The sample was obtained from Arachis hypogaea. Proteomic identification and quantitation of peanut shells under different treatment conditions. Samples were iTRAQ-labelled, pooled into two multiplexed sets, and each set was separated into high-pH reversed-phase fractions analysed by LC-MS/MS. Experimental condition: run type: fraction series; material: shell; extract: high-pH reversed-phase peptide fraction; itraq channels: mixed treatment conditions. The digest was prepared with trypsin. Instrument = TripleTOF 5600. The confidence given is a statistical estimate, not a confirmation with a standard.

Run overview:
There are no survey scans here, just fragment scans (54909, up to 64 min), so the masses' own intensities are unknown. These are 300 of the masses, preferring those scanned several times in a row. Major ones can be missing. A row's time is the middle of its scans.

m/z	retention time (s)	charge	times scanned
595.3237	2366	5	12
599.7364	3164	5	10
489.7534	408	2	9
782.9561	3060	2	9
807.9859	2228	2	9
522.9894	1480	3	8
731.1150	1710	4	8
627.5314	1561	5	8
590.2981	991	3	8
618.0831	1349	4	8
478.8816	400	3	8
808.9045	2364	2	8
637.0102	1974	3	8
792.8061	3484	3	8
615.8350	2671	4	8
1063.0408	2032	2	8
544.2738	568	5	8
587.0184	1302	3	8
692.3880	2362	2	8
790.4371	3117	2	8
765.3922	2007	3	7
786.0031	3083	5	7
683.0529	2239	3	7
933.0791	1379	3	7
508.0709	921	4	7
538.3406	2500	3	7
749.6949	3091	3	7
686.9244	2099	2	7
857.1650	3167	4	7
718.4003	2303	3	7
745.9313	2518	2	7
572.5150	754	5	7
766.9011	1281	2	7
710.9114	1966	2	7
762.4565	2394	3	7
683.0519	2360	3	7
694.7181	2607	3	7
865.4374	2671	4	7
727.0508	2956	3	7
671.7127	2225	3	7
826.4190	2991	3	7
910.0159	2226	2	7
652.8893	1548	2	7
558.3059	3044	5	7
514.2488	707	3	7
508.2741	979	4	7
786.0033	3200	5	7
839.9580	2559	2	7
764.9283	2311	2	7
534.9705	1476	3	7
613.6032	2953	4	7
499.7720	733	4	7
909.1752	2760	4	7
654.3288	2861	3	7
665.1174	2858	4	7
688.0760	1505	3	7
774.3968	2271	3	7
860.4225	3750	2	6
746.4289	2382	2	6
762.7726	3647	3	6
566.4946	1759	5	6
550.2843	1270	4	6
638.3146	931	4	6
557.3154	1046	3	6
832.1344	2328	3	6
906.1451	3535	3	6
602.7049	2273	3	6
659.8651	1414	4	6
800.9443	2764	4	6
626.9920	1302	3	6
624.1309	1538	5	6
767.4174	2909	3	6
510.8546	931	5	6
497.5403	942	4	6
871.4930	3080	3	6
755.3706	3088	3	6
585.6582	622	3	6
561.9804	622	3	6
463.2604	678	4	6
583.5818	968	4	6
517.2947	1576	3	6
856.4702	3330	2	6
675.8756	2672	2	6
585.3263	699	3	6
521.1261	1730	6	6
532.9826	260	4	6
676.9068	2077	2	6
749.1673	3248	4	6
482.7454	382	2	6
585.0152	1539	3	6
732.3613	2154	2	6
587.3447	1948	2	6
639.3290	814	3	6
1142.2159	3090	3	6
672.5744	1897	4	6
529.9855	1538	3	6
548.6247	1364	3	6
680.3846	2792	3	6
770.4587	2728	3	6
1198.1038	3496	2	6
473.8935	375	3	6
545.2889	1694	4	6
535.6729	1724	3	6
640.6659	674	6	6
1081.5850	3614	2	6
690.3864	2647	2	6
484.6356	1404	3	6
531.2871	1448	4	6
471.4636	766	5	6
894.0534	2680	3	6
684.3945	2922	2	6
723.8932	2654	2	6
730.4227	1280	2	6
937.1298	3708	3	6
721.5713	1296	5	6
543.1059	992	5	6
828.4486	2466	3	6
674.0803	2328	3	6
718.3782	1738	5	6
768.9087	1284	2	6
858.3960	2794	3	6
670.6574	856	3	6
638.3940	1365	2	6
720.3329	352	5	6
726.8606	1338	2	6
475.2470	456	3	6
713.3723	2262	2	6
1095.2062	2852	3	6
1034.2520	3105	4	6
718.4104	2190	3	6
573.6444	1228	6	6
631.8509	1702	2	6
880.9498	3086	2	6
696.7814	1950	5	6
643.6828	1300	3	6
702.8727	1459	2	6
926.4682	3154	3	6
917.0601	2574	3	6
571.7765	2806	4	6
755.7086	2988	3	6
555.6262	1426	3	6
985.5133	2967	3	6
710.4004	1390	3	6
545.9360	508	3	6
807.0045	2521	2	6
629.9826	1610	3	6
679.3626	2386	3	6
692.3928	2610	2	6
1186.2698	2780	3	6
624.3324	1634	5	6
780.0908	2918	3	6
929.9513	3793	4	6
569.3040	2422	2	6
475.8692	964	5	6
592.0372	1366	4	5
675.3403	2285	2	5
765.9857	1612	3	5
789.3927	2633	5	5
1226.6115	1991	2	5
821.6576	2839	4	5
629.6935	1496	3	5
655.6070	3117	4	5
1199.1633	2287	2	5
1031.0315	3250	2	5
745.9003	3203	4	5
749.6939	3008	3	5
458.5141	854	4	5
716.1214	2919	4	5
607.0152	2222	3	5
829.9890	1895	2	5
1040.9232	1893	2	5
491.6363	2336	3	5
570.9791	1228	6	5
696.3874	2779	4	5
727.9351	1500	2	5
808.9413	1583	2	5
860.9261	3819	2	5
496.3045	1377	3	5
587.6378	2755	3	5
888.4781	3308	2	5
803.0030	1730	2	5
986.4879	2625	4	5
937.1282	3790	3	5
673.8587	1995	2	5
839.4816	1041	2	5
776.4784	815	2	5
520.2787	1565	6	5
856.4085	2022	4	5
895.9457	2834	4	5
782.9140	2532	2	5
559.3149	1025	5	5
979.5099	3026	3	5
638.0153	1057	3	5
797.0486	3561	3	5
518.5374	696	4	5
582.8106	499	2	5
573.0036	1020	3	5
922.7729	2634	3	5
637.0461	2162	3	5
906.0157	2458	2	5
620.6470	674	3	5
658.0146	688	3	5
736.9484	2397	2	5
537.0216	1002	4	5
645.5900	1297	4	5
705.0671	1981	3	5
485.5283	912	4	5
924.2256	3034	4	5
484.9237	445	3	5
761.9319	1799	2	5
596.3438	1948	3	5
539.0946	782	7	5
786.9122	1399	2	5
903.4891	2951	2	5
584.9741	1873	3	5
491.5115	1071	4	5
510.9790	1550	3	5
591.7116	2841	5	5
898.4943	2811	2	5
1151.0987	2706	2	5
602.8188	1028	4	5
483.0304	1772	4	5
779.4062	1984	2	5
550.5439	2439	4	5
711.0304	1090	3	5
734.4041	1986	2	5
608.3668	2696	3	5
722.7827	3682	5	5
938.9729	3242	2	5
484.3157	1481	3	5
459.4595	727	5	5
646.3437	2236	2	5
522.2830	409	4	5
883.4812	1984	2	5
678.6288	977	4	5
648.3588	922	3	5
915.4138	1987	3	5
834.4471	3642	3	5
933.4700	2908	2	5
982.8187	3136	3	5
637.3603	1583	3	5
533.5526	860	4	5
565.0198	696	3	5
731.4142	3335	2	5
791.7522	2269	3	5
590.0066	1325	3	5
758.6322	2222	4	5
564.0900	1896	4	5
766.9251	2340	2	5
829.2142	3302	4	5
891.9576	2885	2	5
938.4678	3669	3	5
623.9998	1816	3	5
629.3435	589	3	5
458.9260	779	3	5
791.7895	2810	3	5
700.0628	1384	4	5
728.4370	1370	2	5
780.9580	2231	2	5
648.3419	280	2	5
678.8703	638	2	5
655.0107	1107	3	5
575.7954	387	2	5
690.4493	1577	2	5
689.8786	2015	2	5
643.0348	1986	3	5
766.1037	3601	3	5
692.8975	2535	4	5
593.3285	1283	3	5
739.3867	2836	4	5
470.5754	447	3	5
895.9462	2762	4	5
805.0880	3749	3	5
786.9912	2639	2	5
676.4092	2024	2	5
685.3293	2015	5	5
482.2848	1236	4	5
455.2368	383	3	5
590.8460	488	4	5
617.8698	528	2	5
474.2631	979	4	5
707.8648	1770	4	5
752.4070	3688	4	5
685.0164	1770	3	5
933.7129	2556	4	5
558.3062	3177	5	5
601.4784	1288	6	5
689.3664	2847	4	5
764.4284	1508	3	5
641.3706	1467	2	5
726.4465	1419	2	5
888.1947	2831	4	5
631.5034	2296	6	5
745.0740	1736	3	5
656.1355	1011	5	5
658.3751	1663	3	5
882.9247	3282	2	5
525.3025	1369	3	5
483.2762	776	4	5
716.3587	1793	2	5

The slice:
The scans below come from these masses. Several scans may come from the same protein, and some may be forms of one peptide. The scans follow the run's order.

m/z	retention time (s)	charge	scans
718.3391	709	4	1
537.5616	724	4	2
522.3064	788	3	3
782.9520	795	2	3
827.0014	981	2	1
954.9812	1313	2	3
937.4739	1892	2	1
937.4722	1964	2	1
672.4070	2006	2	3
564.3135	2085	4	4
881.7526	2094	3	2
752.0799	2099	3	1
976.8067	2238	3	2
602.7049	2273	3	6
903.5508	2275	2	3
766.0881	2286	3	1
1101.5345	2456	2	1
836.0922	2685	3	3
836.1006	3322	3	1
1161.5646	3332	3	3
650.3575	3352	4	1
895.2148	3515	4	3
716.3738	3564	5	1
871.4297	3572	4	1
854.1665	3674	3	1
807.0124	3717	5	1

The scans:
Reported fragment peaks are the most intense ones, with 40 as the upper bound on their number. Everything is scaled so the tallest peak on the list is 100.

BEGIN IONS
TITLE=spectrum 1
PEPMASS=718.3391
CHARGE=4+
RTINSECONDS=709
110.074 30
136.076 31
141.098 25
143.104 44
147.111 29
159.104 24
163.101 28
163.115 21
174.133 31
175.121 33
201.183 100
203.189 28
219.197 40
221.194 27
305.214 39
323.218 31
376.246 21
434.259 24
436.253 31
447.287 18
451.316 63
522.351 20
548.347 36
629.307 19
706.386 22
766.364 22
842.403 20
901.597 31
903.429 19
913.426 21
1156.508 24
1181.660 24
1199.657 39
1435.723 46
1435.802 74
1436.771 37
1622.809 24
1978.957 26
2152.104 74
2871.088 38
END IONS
Matched peaks: y1 +K[iTRAQ8plex] 451.32, y11 1199.66, b1 +[iTRAQ8plex]-M 436.25, b5 842.40, b6 +A 913.43, b9 +GGE 1156.51, y11-H2O 1181.66, immonium Y 136.08
Best candidate: [iTRAQ8plex]-MYQ[Deamidated]GGAGGEVDDDAPPAGGSGAGPK[iTRAQ8plex] (75%); or something unlisted (25%)
Source protein: Heat shock cognate 70 kDa protein (Ahy_A04g017187, A0A445DA98), if the peptide is right

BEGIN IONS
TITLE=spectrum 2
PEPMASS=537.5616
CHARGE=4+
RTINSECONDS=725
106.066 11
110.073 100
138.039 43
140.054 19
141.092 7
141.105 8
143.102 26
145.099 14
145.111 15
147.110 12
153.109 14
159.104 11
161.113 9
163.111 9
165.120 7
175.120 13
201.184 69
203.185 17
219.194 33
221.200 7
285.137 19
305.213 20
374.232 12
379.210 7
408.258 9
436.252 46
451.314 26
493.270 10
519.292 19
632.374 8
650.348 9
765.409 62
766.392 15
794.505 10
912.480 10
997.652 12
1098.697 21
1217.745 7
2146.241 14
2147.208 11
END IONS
Matched peaks: y1 +K[iTRAQ8plex] 451.31, y3 +NK[iTRAQ8plex] 997.65, y4 +T 1098.70, b1 +[iTRAQ8plex]-M 436.25, b4 +TLD 765.41, b5 +F 912.48, y5-H2O 1217.75, b2-H2O 519.29, b3-H2O 632.37, a1 408.26, immonium H 110.07, cleaved tag 305.21
Best candidate: [iTRAQ8plex]-MTLDFHTNK[iTRAQ8plex]K[iTRAQ8plex] (99%)
Source protein: 40S ribosomal protein (Ahy_A02g005651, A0A445E7X0)

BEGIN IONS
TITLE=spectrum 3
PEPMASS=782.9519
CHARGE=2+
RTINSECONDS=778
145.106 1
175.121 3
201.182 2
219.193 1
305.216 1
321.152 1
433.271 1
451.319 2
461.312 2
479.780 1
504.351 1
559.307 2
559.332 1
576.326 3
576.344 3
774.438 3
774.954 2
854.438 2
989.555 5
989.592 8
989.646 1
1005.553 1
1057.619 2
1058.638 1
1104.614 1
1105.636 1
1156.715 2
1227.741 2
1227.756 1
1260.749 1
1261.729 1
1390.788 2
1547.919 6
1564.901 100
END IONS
Matched peaks: y1 +R 175.12, y9 989.59, y10 +D 1104.61, b1 +[iTRAQ8plex]-R 461.31, b2 +D 576.34, b4 +PT 774.44, b6^2 +LA 479.78, b7 +V 1057.62, b8 +V 1156.72, b9 +A 1227.74, b10 +Y 1390.79, y2-NH3 321.15, b2-NH3 559.31, cleaved tag 305.22
Best candidate: [iTRAQ8plex]-RDPTLAVVAYR (99%)
Source protein: Clathrin heavy chain (Ahy_A07g031850, A0A445C5B9)

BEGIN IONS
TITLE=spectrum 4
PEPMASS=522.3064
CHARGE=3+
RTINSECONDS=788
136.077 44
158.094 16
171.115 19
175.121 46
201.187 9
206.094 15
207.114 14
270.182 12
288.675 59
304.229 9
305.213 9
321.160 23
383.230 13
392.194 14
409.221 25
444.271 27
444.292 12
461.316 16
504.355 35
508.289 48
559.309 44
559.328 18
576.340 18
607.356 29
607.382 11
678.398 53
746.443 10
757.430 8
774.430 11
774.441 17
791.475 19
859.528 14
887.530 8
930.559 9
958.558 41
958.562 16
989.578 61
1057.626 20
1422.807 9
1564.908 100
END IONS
Same neutral mass as scan 3, in a different charge state and at about the same time. The peaks in common include that scan's b1, b2, b4, b7, y1 and y9.
Matched peaks: y1 +R 175.12, y3 +AY 409.22, y4 +V 508.29, y5 +V 607.36, y6 +A 678.40, y7 +L 791.48, y9 +PT 989.58, b1 +[iTRAQ8plex]-R 461.32, b2 +D 576.34, b2^2 288.68, b4 +PT 774.44, b5 +L 887.53, b5^2 444.27, b6 +A 958.56, b7 +V 1057.63, y1-NH3 158.09, y2-NH3 321.16, y3-NH3 392.19, b2-NH3 559.31, a4 746.44, a5 859.53, prec 1564.91, AV internal 171.12, AVV internal 270.18, PTLA internal 383.23, immonium Y 136.08, cleaved tag 305.21
Best candidate: [iTRAQ8plex]-RDPTLAVVAYR (99%)
Source protein: Clathrin heavy chain (Ahy_A07g031850, A0A445C5B9)

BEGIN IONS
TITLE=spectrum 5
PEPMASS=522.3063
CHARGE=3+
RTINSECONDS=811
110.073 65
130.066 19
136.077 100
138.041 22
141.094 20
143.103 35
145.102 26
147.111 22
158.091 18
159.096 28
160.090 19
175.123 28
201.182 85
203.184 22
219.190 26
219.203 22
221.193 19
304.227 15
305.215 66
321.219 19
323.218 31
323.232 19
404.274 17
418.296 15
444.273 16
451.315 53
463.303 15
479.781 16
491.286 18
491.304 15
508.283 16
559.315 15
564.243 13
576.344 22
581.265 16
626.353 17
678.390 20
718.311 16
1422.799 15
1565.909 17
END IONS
Same precursor as scan 4 and at about the same time. The peaks in common include that scan's b2, b5^2, y4 and y6.
Matched peaks: y4 508.28, y6 +AV 678.39, b2 +[iTRAQ8plex]-RD 576.34, b5^2 +PTL 444.27, b6^2 +A 479.78, y1-NH3 158.09, b2-NH3 559.32, immonium Y 136.08
Best candidate: [iTRAQ8plex]-RDPTLAVVAYR (90%)
Source protein: Clathrin heavy chain (Ahy_A07g031850, A0A445C5B9)

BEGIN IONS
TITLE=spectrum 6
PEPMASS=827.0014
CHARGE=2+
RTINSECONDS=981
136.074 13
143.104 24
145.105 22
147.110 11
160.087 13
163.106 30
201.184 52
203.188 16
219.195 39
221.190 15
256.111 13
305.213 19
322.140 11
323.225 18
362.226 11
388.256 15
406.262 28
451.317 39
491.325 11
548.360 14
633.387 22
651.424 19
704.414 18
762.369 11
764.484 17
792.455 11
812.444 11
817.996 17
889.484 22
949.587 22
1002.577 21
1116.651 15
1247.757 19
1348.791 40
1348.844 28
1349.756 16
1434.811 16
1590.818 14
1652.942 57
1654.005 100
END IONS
Matched peaks: y1 +K[iTRAQ8plex] 451.32, y3 +IS 651.42, y6 +GQI 949.59, y9 +LNA 1247.76, b1 +[iTRAQ8plex]-T 406.26, b3 +LN 633.39, b4 +A 704.41, b6 +GQ 889.48, b7 +I 1002.58, y8-H2O 1116.65, prec-H2O^2 818.00, cleaved tag 305.21
Best candidate: [iTRAQ8plex]-TLNAGQIISK[iTRAQ8plex] (95%)
Source protein: Clathrin heavy chain (Ahy_A07g031850, A0A445C5B9)

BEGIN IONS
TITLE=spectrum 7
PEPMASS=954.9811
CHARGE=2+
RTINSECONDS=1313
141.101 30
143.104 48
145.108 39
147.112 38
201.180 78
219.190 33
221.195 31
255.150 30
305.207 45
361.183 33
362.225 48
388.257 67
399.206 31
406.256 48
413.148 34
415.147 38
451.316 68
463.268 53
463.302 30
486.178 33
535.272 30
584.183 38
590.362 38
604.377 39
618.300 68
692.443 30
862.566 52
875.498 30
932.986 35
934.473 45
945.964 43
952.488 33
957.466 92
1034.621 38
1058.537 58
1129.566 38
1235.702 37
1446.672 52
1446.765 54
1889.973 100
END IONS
Matched peaks: y6 618.30, y9 +PLE 957.47, y10 +T 1058.54, y11 +A 1129.57, y14 +PGY 1446.67, b1 +[iTRAQ8plex]-T 406.26, b7 952.49, y4-NH3 399.21, b7-H2O 934.47, prec-H2O^2 945.96
Best candidate: [iTRAQ8plex]-TGPGYATPLEAMSGPR (90%)
Source protein: Methanethiol oxidase (Ahy_B04g069106, A0A444ZBQ0)

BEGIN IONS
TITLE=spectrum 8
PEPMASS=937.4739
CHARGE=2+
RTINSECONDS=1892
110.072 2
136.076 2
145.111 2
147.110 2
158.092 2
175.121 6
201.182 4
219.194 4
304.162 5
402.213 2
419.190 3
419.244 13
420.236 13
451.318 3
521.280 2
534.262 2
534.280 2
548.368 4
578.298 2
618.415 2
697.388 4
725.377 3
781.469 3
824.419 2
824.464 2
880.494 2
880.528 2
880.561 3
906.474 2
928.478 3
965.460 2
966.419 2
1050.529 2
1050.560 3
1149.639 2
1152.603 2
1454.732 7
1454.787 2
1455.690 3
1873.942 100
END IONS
Matched peaks: y1 +R 175.12, y3 +MI 419.24, y4 +N[Deamidated] 534.26, y8 906.47, y10 +GS 1050.53, y14 1454.73, b1 +[iTRAQ8plex]-D 420.24, b2 +T 521.28, b3 +G 578.30, b4 +F 725.38, b9 1152.60, y1-NH3 158.09, y3-NH3 402.21, prec-H2O^2 928.48
Best candidate: [iTRAQ8plex]-DTGFVGSALTSN[Deamidated]MIR (99%)
Source protein: Methanethiol oxidase (Ahy_B04g069106, A0A444ZBQ0)

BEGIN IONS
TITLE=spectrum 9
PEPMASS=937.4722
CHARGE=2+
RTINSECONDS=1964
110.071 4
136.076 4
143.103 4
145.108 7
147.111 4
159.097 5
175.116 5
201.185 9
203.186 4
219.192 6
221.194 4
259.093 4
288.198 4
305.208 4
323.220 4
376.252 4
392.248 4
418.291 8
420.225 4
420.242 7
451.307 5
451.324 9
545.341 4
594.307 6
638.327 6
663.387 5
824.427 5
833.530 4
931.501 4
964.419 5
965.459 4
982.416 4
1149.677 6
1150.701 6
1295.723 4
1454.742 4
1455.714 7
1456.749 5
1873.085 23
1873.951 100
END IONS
Matched peaks: y1 +R 175.12, y2 +I 288.20, y14 1454.74, b1 +[iTRAQ8plex]-D 420.24, b5 824.43, b12 1455.71, a1 392.25, prec 1873.95, cleaved tag 305.21
Best candidate: [iTRAQ8plex]-DTGFVGSALTSN[Deamidated]MIR (50%); or something unlisted (50%)
Source protein: Methanethiol oxidase (Ahy_B04g069106, A0A444ZBQ0), if the peptide is right

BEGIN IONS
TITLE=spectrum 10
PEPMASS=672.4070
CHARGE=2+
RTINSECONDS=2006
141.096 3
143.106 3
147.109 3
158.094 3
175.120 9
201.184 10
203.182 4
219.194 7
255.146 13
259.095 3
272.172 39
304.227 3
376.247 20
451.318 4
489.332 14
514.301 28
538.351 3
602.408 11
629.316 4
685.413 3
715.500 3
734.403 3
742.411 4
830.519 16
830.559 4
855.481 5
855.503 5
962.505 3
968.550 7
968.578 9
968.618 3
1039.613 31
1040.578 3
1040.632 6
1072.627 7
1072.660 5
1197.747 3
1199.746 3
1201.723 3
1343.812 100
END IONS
Matched peaks: y1 +R 175.12, y2 +P 272.17, y4 +LE 514.30, y5 +D 629.32, y6 +I 742.41, y7 +L 855.50, y8 +L 968.58, b1 +[iTRAQ8plex]-A 376.25, b2 +L 489.33, b3 +L 602.41, b4 +I 715.50, b5 +D 830.52, b7 +LE 1072.66, y1-NH3 158.09, y2-NH3 255.15, prec 1343.81
Best candidate: [iTRAQ8plex]-ALLIDLEPR (99%)
Source protein: Tubulin gamma chain (Ahy_A03g014776, A0A445A3R0)

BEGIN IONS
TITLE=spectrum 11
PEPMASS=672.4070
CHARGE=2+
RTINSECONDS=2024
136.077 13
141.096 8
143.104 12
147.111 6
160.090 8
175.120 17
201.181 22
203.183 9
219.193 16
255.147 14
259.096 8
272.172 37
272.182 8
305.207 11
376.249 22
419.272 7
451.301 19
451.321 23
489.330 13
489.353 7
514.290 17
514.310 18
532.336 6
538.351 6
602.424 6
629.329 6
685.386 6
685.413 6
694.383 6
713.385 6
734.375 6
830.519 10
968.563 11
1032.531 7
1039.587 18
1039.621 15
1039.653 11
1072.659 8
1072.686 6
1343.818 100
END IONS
The same precursor as scan 10 and at about the same time. Recurring here: scan 10's b2, b5, b7, y1, y2, y4, y5 and y8.
Matched peaks: y1 +R 175.12, y2 +P 272.17, y4 +LE 514.29, y5 +D 629.33, y8 +LLI 968.56, b1 +[iTRAQ8plex]-A 376.25, b2 +L 489.33, b3 +L 602.42, b5 +ID 830.52, b7 +LE 1072.66, y2-NH3 255.15, prec 1343.82
Best candidate: [iTRAQ8plex]-ALLIDLEPR (99%)
Source protein: Tubulin gamma chain (Ahy_A03g014776, A0A445A3R0)

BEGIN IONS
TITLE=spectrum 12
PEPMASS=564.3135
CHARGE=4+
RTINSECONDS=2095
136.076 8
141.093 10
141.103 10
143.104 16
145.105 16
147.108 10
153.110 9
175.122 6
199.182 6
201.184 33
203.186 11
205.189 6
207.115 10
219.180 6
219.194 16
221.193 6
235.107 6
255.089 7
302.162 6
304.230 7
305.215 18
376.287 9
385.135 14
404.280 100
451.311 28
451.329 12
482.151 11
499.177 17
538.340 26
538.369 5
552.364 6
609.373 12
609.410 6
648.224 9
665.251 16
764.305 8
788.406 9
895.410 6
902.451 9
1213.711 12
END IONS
Matched peaks: y1 +K[iTRAQ8plex] 451.31, y2 +S 538.34, b1 +[iTRAQ8plex]-V 404.28, b5 788.41, b6 +N 902.45, a1 376.29, PGN[Deamidated]D internal 385.14, PGN[Deamidated]DN internal 499.18
Best candidate: [iTRAQ8plex]-VPGN[Deamidated]DNPSVLISFASK[iTRAQ8plex] (75%); or something unlisted (25%)
Source protein: Clathrin heavy chain (Ahy_A07g031850, A0A445C5B9), if the peptide is right

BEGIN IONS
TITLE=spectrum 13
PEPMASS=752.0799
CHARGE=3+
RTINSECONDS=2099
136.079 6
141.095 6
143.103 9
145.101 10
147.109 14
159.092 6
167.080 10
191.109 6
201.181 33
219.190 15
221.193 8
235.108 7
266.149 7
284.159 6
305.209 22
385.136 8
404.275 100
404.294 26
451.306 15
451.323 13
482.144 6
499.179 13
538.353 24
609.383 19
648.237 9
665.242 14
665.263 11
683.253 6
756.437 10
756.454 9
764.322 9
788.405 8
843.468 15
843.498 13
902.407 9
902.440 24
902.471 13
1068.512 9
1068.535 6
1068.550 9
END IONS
Matched peaks: y1 +K[iTRAQ8plex] 451.32, y2 +S 538.35, y3 +A 609.38, y4 +F 756.45, y5 +S 843.50, b1 +[iTRAQ8plex]-V 404.28, b5 788.41, b6 +N 902.44, b8-H2O 1068.54, PSV-H2O internal 266.15, PSV internal 284.16, PGN[Deamidated]D internal 385.14, PGN[Deamidated]DN internal 499.18, cleaved tag 305.21
Best candidate: [iTRAQ8plex]-VPGN[Deamidated]DNPSVLISFASK[iTRAQ8plex] (90%)
Source protein: Clathrin heavy chain (Ahy_A07g031850, A0A445C5B9)

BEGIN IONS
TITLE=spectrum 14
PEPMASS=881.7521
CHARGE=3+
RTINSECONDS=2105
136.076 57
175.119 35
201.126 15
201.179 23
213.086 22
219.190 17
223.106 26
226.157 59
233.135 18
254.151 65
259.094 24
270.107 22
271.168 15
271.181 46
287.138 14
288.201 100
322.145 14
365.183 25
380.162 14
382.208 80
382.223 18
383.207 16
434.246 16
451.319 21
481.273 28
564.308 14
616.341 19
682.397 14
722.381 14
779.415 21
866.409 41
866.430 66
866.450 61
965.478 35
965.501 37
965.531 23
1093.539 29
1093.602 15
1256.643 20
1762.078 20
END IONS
Matched peaks: y1 +R 175.12, y2 +L 288.20, y18^2 866.43, y2-NH3 271.18
Best candidate: [iTRAQ8plex]-M[Oxidation]VDMDVFGAGGNLGGAPTTEDLR (25%); or [iTRAQ8plex]-EDDYSSSRSWILM[Oxidation]HNVDLR (20%); or [iTRAQ8plex]-M[Oxidation]VDMDVFGAGGDLGAAPSTQDLR (10%); or [iTRAQ8plex]-MVDM[Oxidation]DVFGAGGNLGGAPTTEDLR (10%); or something unlisted (35%)
Source protein: mRNA decay factor PAT1 domain-containing protein (Ahy_A08g040230, A0A445BZ74), if the peptide is right

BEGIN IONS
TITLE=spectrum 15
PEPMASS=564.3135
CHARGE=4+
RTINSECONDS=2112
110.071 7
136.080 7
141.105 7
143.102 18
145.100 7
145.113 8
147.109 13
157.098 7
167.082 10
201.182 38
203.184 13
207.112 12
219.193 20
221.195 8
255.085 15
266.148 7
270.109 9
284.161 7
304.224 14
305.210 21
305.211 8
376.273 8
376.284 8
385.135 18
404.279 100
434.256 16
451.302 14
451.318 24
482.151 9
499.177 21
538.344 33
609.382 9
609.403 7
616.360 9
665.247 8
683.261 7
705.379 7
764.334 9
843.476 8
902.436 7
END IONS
Matched peaks: y1 +K[iTRAQ8plex] 451.32, y2 +S 538.34, y3 +A 609.38, y5 +SF 843.48, b1 +[iTRAQ8plex]-V 404.28, b6 902.44, a1 376.28, PGNDN[Deamidated] internal 499.18, cleaved tag 305.21
Best candidate: [iTRAQ8plex]-VPGNDN[Deamidated]PSVLISFASK[iTRAQ8plex] (50%); or [iTRAQ8plex]-VPGN[Deamidated]DNPSVLISFASK[iTRAQ8plex] (30%); or something unlisted (20%)
The peaks do not settle the modification site.
Source protein: Clathrin heavy chain (Ahy_A07g031850, A0A445C5B9), if the peptide is right

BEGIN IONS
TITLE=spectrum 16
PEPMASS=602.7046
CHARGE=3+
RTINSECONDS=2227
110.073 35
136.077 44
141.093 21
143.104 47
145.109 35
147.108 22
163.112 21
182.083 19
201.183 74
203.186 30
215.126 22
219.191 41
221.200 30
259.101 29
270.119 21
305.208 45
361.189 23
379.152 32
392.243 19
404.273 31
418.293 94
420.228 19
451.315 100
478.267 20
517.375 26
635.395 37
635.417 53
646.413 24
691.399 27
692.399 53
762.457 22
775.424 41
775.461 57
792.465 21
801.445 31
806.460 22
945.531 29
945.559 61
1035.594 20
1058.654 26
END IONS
Matched peaks: y1 +K[iTRAQ8plex] 451.32, y3 +PS 635.40, b2 +[iTRAQ8plex]-VL 517.38, b3 +E 646.41, b4 +E 775.46, b6 +VA 945.56, b7 +L 1058.65
Best candidate: [iTRAQ8plex]-VLEEVALIPSK[iTRAQ8plex] (98%)
Source protein: 40S ribosomal protein (Ahy_A02g005651, A0A445E7X0)

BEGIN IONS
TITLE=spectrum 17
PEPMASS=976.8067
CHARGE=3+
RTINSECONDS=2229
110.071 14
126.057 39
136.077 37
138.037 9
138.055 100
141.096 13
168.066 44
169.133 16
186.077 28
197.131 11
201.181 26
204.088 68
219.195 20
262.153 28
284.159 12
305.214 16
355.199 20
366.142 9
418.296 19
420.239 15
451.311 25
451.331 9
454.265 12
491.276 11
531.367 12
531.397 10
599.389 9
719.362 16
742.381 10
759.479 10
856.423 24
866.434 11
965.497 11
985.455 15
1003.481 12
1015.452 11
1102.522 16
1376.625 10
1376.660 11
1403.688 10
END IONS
Matched peaks: y2 +SR 262.15, y8 1015.45, y11 +FLT 1376.66, b1 +[iTRAQ8plex]-I 418.30, b4 +IID 759.48, immonium H 110.07, immonium Y 136.08, cleaved tag 305.21
Best candidate: [iTRAQ8plex]-IIIDSNNNPEHFLTTNPYYDSR selected as M+1 (20%); or [iTRAQ8plex]-IIIDSNN[Deamidated]NPEHFLTTNPYYDSR (10%); or [iTRAQ8plex]-IIIDSN[Deamidated]NNPEHFLTTNPYYDSR (5%); or something unlisted (65%)
Source protein: Clathrin heavy chain (Ahy_A07g031850, A0A445C5B9), if the peptide is right

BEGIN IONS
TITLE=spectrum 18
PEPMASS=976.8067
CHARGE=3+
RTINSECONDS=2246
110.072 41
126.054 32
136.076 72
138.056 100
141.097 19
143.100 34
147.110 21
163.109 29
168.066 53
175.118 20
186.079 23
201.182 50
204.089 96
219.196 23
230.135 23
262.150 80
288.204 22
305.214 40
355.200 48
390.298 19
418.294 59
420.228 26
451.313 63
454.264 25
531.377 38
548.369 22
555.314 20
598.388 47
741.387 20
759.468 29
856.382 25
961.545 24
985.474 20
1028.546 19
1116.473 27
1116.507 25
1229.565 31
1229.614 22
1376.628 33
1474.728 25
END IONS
Matched peaks: y1 +R 175.12, y2 +S 262.15, y9 1116.47, y10 +L 1229.57, y11 +F 1376.63, b1 +[iTRAQ8plex]-I 418.29, b2 +I 531.38, b6 961.55, a1 390.30, immonium H 110.07, immonium Y 136.08
Best candidate: [iTRAQ8plex]-IIIDSN[Deamidated]NNPEHFLTTNPYYDSR (75%); or something unlisted (25%)
Source protein: Clathrin heavy chain (Ahy_A07g031850, A0A445C5B9), if the peptide is right

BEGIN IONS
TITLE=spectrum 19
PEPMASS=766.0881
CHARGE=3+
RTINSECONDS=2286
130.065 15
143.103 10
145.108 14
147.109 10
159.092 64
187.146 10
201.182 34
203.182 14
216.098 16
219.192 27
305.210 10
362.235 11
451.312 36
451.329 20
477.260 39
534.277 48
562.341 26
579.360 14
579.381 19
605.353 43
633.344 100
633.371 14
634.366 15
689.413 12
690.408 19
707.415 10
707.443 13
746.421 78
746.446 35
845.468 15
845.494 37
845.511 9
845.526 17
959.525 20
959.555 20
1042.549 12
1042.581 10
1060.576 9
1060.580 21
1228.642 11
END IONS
Matched peaks: y1 +K[iTRAQ8plex] 451.31, y2 +Q 579.38, y3 +Q 707.44, b1 +[iTRAQ8plex]-G 362.24, b2 +D 477.26, b3 +G 534.28, b4 +V 633.34, b5 +L 746.45, b6 +V 845.51, b7 +N 959.56, b8 +T 1060.58, y2-NH3 562.34, y3-NH3 690.41, y14-NH3^2 959.53, b8-H2O 1042.58, b9-H2O 1228.64, a4 605.35, NT internal 216.10, immonium W 159.09
Best candidate: [iTRAQ8plex]-GDGVLVNTWETLQQK[iTRAQ8plex] (99%)
Source protein: Glycosyltransferase (Ahy_B05g079421, A0A444Z9T1)

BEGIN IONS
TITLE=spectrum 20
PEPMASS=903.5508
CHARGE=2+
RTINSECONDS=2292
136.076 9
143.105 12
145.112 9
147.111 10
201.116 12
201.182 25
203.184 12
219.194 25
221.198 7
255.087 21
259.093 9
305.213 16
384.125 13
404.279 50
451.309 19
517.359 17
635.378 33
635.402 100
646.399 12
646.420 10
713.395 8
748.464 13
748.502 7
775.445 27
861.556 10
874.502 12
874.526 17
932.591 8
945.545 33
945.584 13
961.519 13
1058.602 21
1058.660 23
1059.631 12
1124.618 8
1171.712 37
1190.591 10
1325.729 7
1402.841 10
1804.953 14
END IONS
Same neutral mass as scan 16, in a different charge state. Shared peaks include that scan's b3, b4, b6, b7, y1 and y3.
Matched peaks: y1 +K[iTRAQ8plex] 451.31, y3 +PS 635.40, y5 +LI 861.56, y6 +A 932.59, y10 1402.84, b1 +[iTRAQ8plex]-V 404.28, b2 +L 517.36, b3 +E 646.40, b4 +E 775.45, b5 +V 874.53, b6 +A 945.55, b7 +L 1058.66, b8 +I 1171.71, cleaved tag 305.21
Best candidate: [iTRAQ8plex]-VLEEVALIPSK[iTRAQ8plex] (99%)
Source protein: 40S ribosomal protein (Ahy_A02g005651, A0A445E7X0)

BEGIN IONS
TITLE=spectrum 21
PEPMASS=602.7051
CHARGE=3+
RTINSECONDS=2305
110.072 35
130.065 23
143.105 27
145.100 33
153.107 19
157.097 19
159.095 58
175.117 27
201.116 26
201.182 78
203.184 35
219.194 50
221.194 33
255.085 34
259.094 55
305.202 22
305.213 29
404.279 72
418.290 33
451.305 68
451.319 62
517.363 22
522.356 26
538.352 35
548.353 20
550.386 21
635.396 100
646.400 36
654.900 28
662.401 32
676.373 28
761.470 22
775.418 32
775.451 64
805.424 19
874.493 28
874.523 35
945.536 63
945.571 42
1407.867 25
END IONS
Same precursor as scan 16. Shared peaks include that scan's b2, b3, b4, b6, y1 and y3.
Matched peaks: y1 +K[iTRAQ8plex] 451.32, y2 +S 538.35, y3 +P 635.40, b1 +[iTRAQ8plex]-V 404.28, b2 +L 517.36, b3 +E 646.40, b4 +E 775.45, b5 +V 874.52, b6 +A 945.57, cleaved tag 305.21
Best candidate: [iTRAQ8plex]-VLEEVALIPSK[iTRAQ8plex] (99%)
Source protein: 40S ribosomal protein (Ahy_A02g005651, A0A445E7X0)

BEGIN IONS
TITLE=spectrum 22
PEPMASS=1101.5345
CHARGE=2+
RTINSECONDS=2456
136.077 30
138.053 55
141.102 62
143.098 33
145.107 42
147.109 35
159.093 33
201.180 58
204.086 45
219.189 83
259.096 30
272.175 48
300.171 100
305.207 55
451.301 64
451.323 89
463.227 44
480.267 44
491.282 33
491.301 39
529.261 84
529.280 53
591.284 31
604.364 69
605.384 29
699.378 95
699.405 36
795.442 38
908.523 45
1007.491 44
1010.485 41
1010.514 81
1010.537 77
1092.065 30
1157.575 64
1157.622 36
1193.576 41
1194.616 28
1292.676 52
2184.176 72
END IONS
Matched peaks: y4 529.28, y6 +GI 699.38, y9 +PVD 1010.54, y10 +F 1157.58, b2 +IW 300.17, b3 +Y 463.23, b4 +Q 591.28, a2 272.18, immonium Y 136.08, immonium W 159.09
Best candidate: IWYQPEEVFPVDGIPEQR (90%)
Source protein: Nucleoside phosphorylase domain-containing protein (Ahy_B10g104911, A0A444X720)

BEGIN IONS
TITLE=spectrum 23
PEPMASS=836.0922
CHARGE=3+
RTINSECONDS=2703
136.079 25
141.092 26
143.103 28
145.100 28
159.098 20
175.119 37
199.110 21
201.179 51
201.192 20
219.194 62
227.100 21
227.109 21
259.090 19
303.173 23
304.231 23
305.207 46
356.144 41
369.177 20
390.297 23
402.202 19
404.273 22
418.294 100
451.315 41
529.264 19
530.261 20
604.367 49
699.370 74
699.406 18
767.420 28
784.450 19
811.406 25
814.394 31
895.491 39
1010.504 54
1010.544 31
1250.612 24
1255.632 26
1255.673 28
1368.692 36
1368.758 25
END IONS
Against scan 22, this peptide measures about 304.20 Da heavier. Recurring here: scan 22's y6. Moved by the same mass: that scan's b2 to 604.37, b3 to 767.42, b4 to 895.49.
Matched peaks: y1 +R 175.12, y2 +Q 303.17, y4 +PE 529.26, y6 +GI 699.37, y7 +D 814.39, y9 +PV 1010.50, b1 +[iTRAQ8plex]-I 418.29, b2 +W 604.37, b3 +Y 767.42, b4 +Q 895.49, b7 +PEE 1250.61, y12-NH3 1368.69, a1 390.30, PEE internal 356.14, immonium Y 136.08, cleaved tag 305.21
Best candidate: [iTRAQ8plex]-IWYQPEEVFPVDGIPEQR (99%)
Source protein: Nucleoside phosphorylase domain-containing protein (Ahy_B10g104911, A0A444X720)

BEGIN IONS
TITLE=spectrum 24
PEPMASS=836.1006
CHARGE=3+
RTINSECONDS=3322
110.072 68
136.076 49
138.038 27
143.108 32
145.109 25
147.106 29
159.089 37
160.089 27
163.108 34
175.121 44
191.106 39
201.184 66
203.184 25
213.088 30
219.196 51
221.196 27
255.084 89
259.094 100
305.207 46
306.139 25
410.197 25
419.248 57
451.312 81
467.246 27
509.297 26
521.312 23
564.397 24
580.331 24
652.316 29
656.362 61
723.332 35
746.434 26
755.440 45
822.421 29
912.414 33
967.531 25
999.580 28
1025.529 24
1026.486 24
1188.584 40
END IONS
Matched peaks: no ion series assigned
Best candidate: no confident match

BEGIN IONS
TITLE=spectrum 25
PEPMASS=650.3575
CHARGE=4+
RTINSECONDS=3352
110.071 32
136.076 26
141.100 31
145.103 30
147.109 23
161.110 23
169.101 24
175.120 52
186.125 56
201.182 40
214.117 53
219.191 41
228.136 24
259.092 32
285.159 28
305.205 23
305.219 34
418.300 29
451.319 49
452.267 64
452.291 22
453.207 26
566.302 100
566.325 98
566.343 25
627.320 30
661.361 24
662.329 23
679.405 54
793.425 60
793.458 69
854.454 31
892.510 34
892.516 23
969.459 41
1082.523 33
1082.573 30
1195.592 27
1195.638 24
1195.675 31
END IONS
Matched peaks: y1 +R 175.12, y5 627.32, y7 +NI 854.45, y8 +D 969.46, y9 +L 1082.57, y10 +L 1195.64, b2 +[iTRAQ8plex]-FN 566.33, b3 +L 679.41, b4 +N 793.46, b5 +V 892.52, HSID internal 453.21, immonium H 110.07
Best candidate: [iTRAQ8plex]-FNLNVQAVNVLLDNIHSIDR (99%)
Source protein: a variant or close relative of Clathrin heavy chain (Ahy_A07g031850, A0A445C5B9)

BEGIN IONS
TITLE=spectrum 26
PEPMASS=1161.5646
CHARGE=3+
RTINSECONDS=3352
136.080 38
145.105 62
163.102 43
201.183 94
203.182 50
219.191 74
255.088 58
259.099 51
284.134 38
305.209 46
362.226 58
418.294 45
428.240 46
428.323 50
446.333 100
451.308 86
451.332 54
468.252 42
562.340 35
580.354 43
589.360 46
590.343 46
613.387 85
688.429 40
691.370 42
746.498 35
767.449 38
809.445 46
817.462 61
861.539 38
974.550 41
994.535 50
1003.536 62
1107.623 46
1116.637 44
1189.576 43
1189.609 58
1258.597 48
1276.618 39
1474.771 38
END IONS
Matched peaks: y1 +K[iTRAQ8plex] 451.31, y2 +E 580.35, y4 +TQ 809.45, y6 +NA 994.54, y7 +L 1107.62, y10 +GFY 1474.77, b1 +[iTRAQ8plex]-G 362.23, b3 +LN 589.36, b4 +V 688.43, b5 +E 817.46, b7 +GE 1003.54, b9 +AD 1189.61, b10 +S 1276.62, y2-H2O 562.34, b10-H2O 1258.60, cleaved tag 305.21
Best candidate: [iTRAQ8plex]-GLNVEGEADSWDFGVGAGFYLNATQEK[iTRAQ8plex] (90%)
Source protein: S-formylglutathione hydrolase (Ahy_A06g026813, A0A445CLS5)

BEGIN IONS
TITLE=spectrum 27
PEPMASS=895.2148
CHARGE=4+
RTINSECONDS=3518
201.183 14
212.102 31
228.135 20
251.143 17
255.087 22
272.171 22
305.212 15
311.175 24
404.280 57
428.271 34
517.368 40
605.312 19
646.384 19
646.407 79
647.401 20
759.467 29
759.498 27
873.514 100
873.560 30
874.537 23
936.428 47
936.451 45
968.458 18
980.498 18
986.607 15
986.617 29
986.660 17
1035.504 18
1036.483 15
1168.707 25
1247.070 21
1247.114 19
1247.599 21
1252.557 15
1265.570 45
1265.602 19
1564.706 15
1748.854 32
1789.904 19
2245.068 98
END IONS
Matched peaks: y2 +PR 272.17, y3 +R 428.27, y10 1265.57, y13 +LAN[Deamidated] 1564.71, y15 +AI 1748.85, y20 2245.07, y22^2 +TF 1247.11, b1 +[iTRAQ8plex]-V 404.28, b2 +L 517.37, b3 +E 646.41, b4 +I 759.50, b6 +NL 986.62, b8-H2O 1168.71, PN internal 212.10, IN internal 228.14, cleaved tag 305.21
Best candidate: [iTRAQ8plex]-VLEINLVTFPNVADAILAN[Deamidated]GMFSHYDRPR (80%); or something unlisted (20%)
Source protein: Clathrin heavy chain (Ahy_A07g031850, A0A445C5B9), if the peptide is right

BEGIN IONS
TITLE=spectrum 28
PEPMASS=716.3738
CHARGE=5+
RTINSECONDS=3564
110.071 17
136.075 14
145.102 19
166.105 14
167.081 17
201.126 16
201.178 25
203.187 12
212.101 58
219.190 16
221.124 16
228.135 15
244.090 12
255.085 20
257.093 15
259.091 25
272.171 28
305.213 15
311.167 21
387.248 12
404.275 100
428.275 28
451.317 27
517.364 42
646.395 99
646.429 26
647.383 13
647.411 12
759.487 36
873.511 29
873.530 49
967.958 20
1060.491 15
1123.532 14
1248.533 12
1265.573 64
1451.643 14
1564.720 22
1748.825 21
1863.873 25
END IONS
Matched peaks: y2 +PR 272.17, y3 +R 428.28, y10 1265.57, y12 +AN[Deamidated] 1451.64, y13 +L 1564.72, y15 +AI 1748.83, y16 +D 1863.87, y17^2 +A 967.96, b1 +[iTRAQ8plex]-V 404.28, b2 +L 517.36, b3 +E 646.40, b4 +I 759.49, b5 +N 873.53, y8-NH3 1060.49, y10-NH3 1248.53, PN internal 212.10, IN internal 228.14, AN[Deamidated]G internal 244.09, immonium H 110.07, immonium Y 136.08, cleaved tag 305.21
Best candidate: [iTRAQ8plex]-VLEINLVTFPNVADAILAN[Deamidated]GMFSHYDRPR (90%)
Source protein: Clathrin heavy chain (Ahy_A07g031850, A0A445C5B9)

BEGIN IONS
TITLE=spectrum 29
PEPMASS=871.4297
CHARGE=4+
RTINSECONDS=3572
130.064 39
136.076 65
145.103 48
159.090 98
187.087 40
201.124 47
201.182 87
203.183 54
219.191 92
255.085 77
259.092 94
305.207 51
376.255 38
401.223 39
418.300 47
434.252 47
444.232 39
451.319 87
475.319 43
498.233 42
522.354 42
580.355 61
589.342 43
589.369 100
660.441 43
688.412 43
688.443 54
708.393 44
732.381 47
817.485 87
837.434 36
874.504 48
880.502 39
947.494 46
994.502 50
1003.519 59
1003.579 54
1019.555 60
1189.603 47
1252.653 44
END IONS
The same neutral mass as scan 26, at another charge, but 4 min later. The peaks in common include scan 26's b3, b4, b7, b9, y1 and y2.
Matched peaks: y1 +K[iTRAQ8plex] 451.32, y2 +E 580.36, y5 +ATQ 880.50, b2 +[iTRAQ8plex]-GL 475.32, b3 +N 589.37, b4 +V 688.44, b5 +E 817.49, b6 +G 874.50, b7 +E 1003.52, b9 +AD 1189.60, a4 660.44, immonium Y 136.08, immonium W 159.09
Best candidate: [iTRAQ8plex]-GLNVEGEADSWDFGVGAGFYLNATQEK[iTRAQ8plex] (90%)
Source protein: S-formylglutathione hydrolase (Ahy_A06g026813, A0A445CLS5)

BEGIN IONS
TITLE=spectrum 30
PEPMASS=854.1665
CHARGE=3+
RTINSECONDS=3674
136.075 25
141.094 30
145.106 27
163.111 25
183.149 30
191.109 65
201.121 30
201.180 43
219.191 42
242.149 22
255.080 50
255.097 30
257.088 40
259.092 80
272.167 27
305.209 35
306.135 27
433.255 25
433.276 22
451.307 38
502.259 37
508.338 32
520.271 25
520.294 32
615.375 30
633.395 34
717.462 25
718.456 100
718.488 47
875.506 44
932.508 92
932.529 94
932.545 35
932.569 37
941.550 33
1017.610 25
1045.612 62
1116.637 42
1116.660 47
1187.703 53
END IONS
Matched peaks: y2 +GK[iTRAQ8plex] 508.34, y4 +PL 718.49, y6 +VD 932.57, b1 +[iTRAQ8plex]-Q 433.28, b2 +S 520.29, b3 +L 633.40, b5 +LE 875.51, b6 +G 932.53, b7 +L 1045.61, b8 +A 1116.66, b9 +A 1187.70, b3-H2O 615.38, GLA internal 242.15, cleaved tag 305.21
Best candidate: [iTRAQ8plex]-QSLLEGLAASLQLVDPLGK[iTRAQ8plex] (99%)
Source protein: mRNA decay factor PAT1 domain-containing protein (Ahy_A08g040230, A0A445BZ74)

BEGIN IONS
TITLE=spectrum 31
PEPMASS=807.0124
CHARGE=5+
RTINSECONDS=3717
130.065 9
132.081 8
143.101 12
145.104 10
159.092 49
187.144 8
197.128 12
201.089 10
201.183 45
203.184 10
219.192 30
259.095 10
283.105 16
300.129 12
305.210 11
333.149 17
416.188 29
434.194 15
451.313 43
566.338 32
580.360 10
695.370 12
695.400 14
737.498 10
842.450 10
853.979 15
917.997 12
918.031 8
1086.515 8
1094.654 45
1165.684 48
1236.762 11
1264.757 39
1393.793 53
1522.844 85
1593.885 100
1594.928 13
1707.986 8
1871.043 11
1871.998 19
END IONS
Matched peaks: y1 +K[iTRAQ8plex] 451.31, y2 +D 566.34, y3 +E 695.37, y4 +F 842.45, y6 +DE 1086.52, b1 +[iTRAQ8plex]-K[iTRAQ8plex] 737.50, b6 1264.76, b7 +E 1393.79, a6 1236.76, immonium W 159.09, cleaved tag 305.21
Best candidate: [iTRAQ8plex]-K[iTRAQ8plex]IDDAIEQAIQWLDANQLAEADEFEDK[iTRAQ8plex] (90%)
Source protein: Heat shock cognate 70 kDa protein (Ahy_A04g017187, A0A445DA98)

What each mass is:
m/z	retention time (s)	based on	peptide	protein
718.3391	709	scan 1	[iTRAQ8plex]-MYQ[Deamidated]GGAGGEVDDDAPPAGGSGAGPK[iTRAQ8plex] (uncertain)	Heat shock cognate 70 kDa protein (A0A445DA98), if the peptide is right
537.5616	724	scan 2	[iTRAQ8plex]-MTLDFHTNK[iTRAQ8plex]K[iTRAQ8plex]	40S ribosomal protein (A0A445E7X0)
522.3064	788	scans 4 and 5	[iTRAQ8plex]-RDPTLAVVAYR	Clathrin heavy chain (A0A445C5B9)
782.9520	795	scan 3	[iTRAQ8plex]-RDPTLAVVAYR	Clathrin heavy chain (A0A445C5B9)
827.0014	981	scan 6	[iTRAQ8plex]-TLNAGQIISK[iTRAQ8plex]	Clathrin heavy chain (A0A445C5B9)
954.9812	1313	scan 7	[iTRAQ8plex]-TGPGYATPLEAMSGPR	Methanethiol oxidase (A0A444ZBQ0)
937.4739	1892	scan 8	[iTRAQ8plex]-DTGFVGSALTSN[Deamidated]MIR	Methanethiol oxidase (A0A444ZBQ0)
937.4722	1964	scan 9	[iTRAQ8plex]-DTGFVGSALTSN[Deamidated]MIR (only a guess)	Methanethiol oxidase (A0A444ZBQ0), if the peptide is right
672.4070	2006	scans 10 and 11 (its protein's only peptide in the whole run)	[iTRAQ8plex]-ALLIDLEPR	Tubulin gamma chain (A0A445A3R0) (rests on one peptide)
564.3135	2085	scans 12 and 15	[iTRAQ8plex]-VPGN[Deamidated]DNPSVLISFASK[iTRAQ8plex] (uncertain)	Clathrin heavy chain (A0A445C5B9), if the peptide is right
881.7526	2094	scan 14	[iTRAQ8plex]-M[Oxidation]VDMDVFGAGGNLGGAPTTEDLR (only a guess)	mRNA decay factor PAT1 domain-containing protein (A0A445BZ74), if the peptide is right
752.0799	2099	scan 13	[iTRAQ8plex]-VPGN[Deamidated]DNPSVLISFASK[iTRAQ8plex]	Clathrin heavy chain (A0A445C5B9)
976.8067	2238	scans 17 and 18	[iTRAQ8plex]-IIIDSN[Deamidated]NNPEHFLTTNPYYDSR (uncertain)	Clathrin heavy chain (A0A445C5B9), if the peptide is right
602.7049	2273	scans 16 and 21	[iTRAQ8plex]-VLEEVALIPSK[iTRAQ8plex]	40S ribosomal protein (A0A445E7X0)
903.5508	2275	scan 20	[iTRAQ8plex]-VLEEVALIPSK[iTRAQ8plex]	40S ribosomal protein (A0A445E7X0)
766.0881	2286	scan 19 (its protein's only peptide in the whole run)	[iTRAQ8plex]-GDGVLVNTWETLQQK[iTRAQ8plex]	Glycosyltransferase (A0A444Z9T1) (rests on one peptide)
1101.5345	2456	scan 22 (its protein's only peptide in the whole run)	IWYQPEEVFPVDGIPEQR	Nucleoside phosphorylase domain-containing protein (A0A444X720) (rests on one peptide)
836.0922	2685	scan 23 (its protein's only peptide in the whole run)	[iTRAQ8plex]-IWYQPEEVFPVDGIPEQR	Nucleoside phosphorylase domain-containing protein (A0A444X720) (rests on one peptide)
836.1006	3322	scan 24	unlabelled	-
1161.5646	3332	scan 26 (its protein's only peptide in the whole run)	[iTRAQ8plex]-GLNVEGEADSWDFGVGAGFYLNATQEK[iTRAQ8plex]	S-formylglutathione hydrolase (A0A445CLS5) (rests on one peptide)
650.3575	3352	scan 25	[iTRAQ8plex]-FNLNVQAVNVLLDNIHSIDR	a variant or close relative of Clathrin heavy chain (A0A445C5B9)
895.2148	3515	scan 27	[iTRAQ8plex]-VLEINLVTFPNVADAILAN[Deamidated]GMFSHYDRPR (uncertain)	Clathrin heavy chain (A0A445C5B9), if the peptide is right
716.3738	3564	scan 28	[iTRAQ8plex]-VLEINLVTFPNVADAILAN[Deamidated]GMFSHYDRPR	Clathrin heavy chain (A0A445C5B9)
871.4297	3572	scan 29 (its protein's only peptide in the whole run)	[iTRAQ8plex]-GLNVEGEADSWDFGVGAGFYLNATQEK[iTRAQ8plex]	S-formylglutathione hydrolase (A0A445CLS5) (rests on one peptide)
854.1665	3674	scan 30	[iTRAQ8plex]-QSLLEGLAASLQLVDPLGK[iTRAQ8plex]	mRNA decay factor PAT1 domain-containing protein (A0A445BZ74)
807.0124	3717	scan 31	[iTRAQ8plex]-K[iTRAQ8plex]IDDAIEQAIQWLDANQLAEADEFEDK[iTRAQ8plex]	Heat shock cognate 70 kDa protein (A0A445DA98)

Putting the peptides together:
- Scans 2, 16, 20 and 21: 2 peptides of 40S ribosomal protein (Ahy_A02g005651, A0A445E7X0). These scans cover residues 24-44 of its 143 residues.
- Scans 3, 4, 5, 6, 13, 25 and 28: 5 peptides of Clathrin heavy chain (Ahy_A07g031850, A0A445C5B9) or of its close relatives. Scans 12, 15, 17, 18 and 27 may belong here too.
- Scans 7 and 8: 2 peptides of Methanethiol oxidase (Ahy_B04g069106, A0A444ZBQ0). These scans cover residues 14-29 and 288-302 of its 498 residues. Scan 9 may belong here too.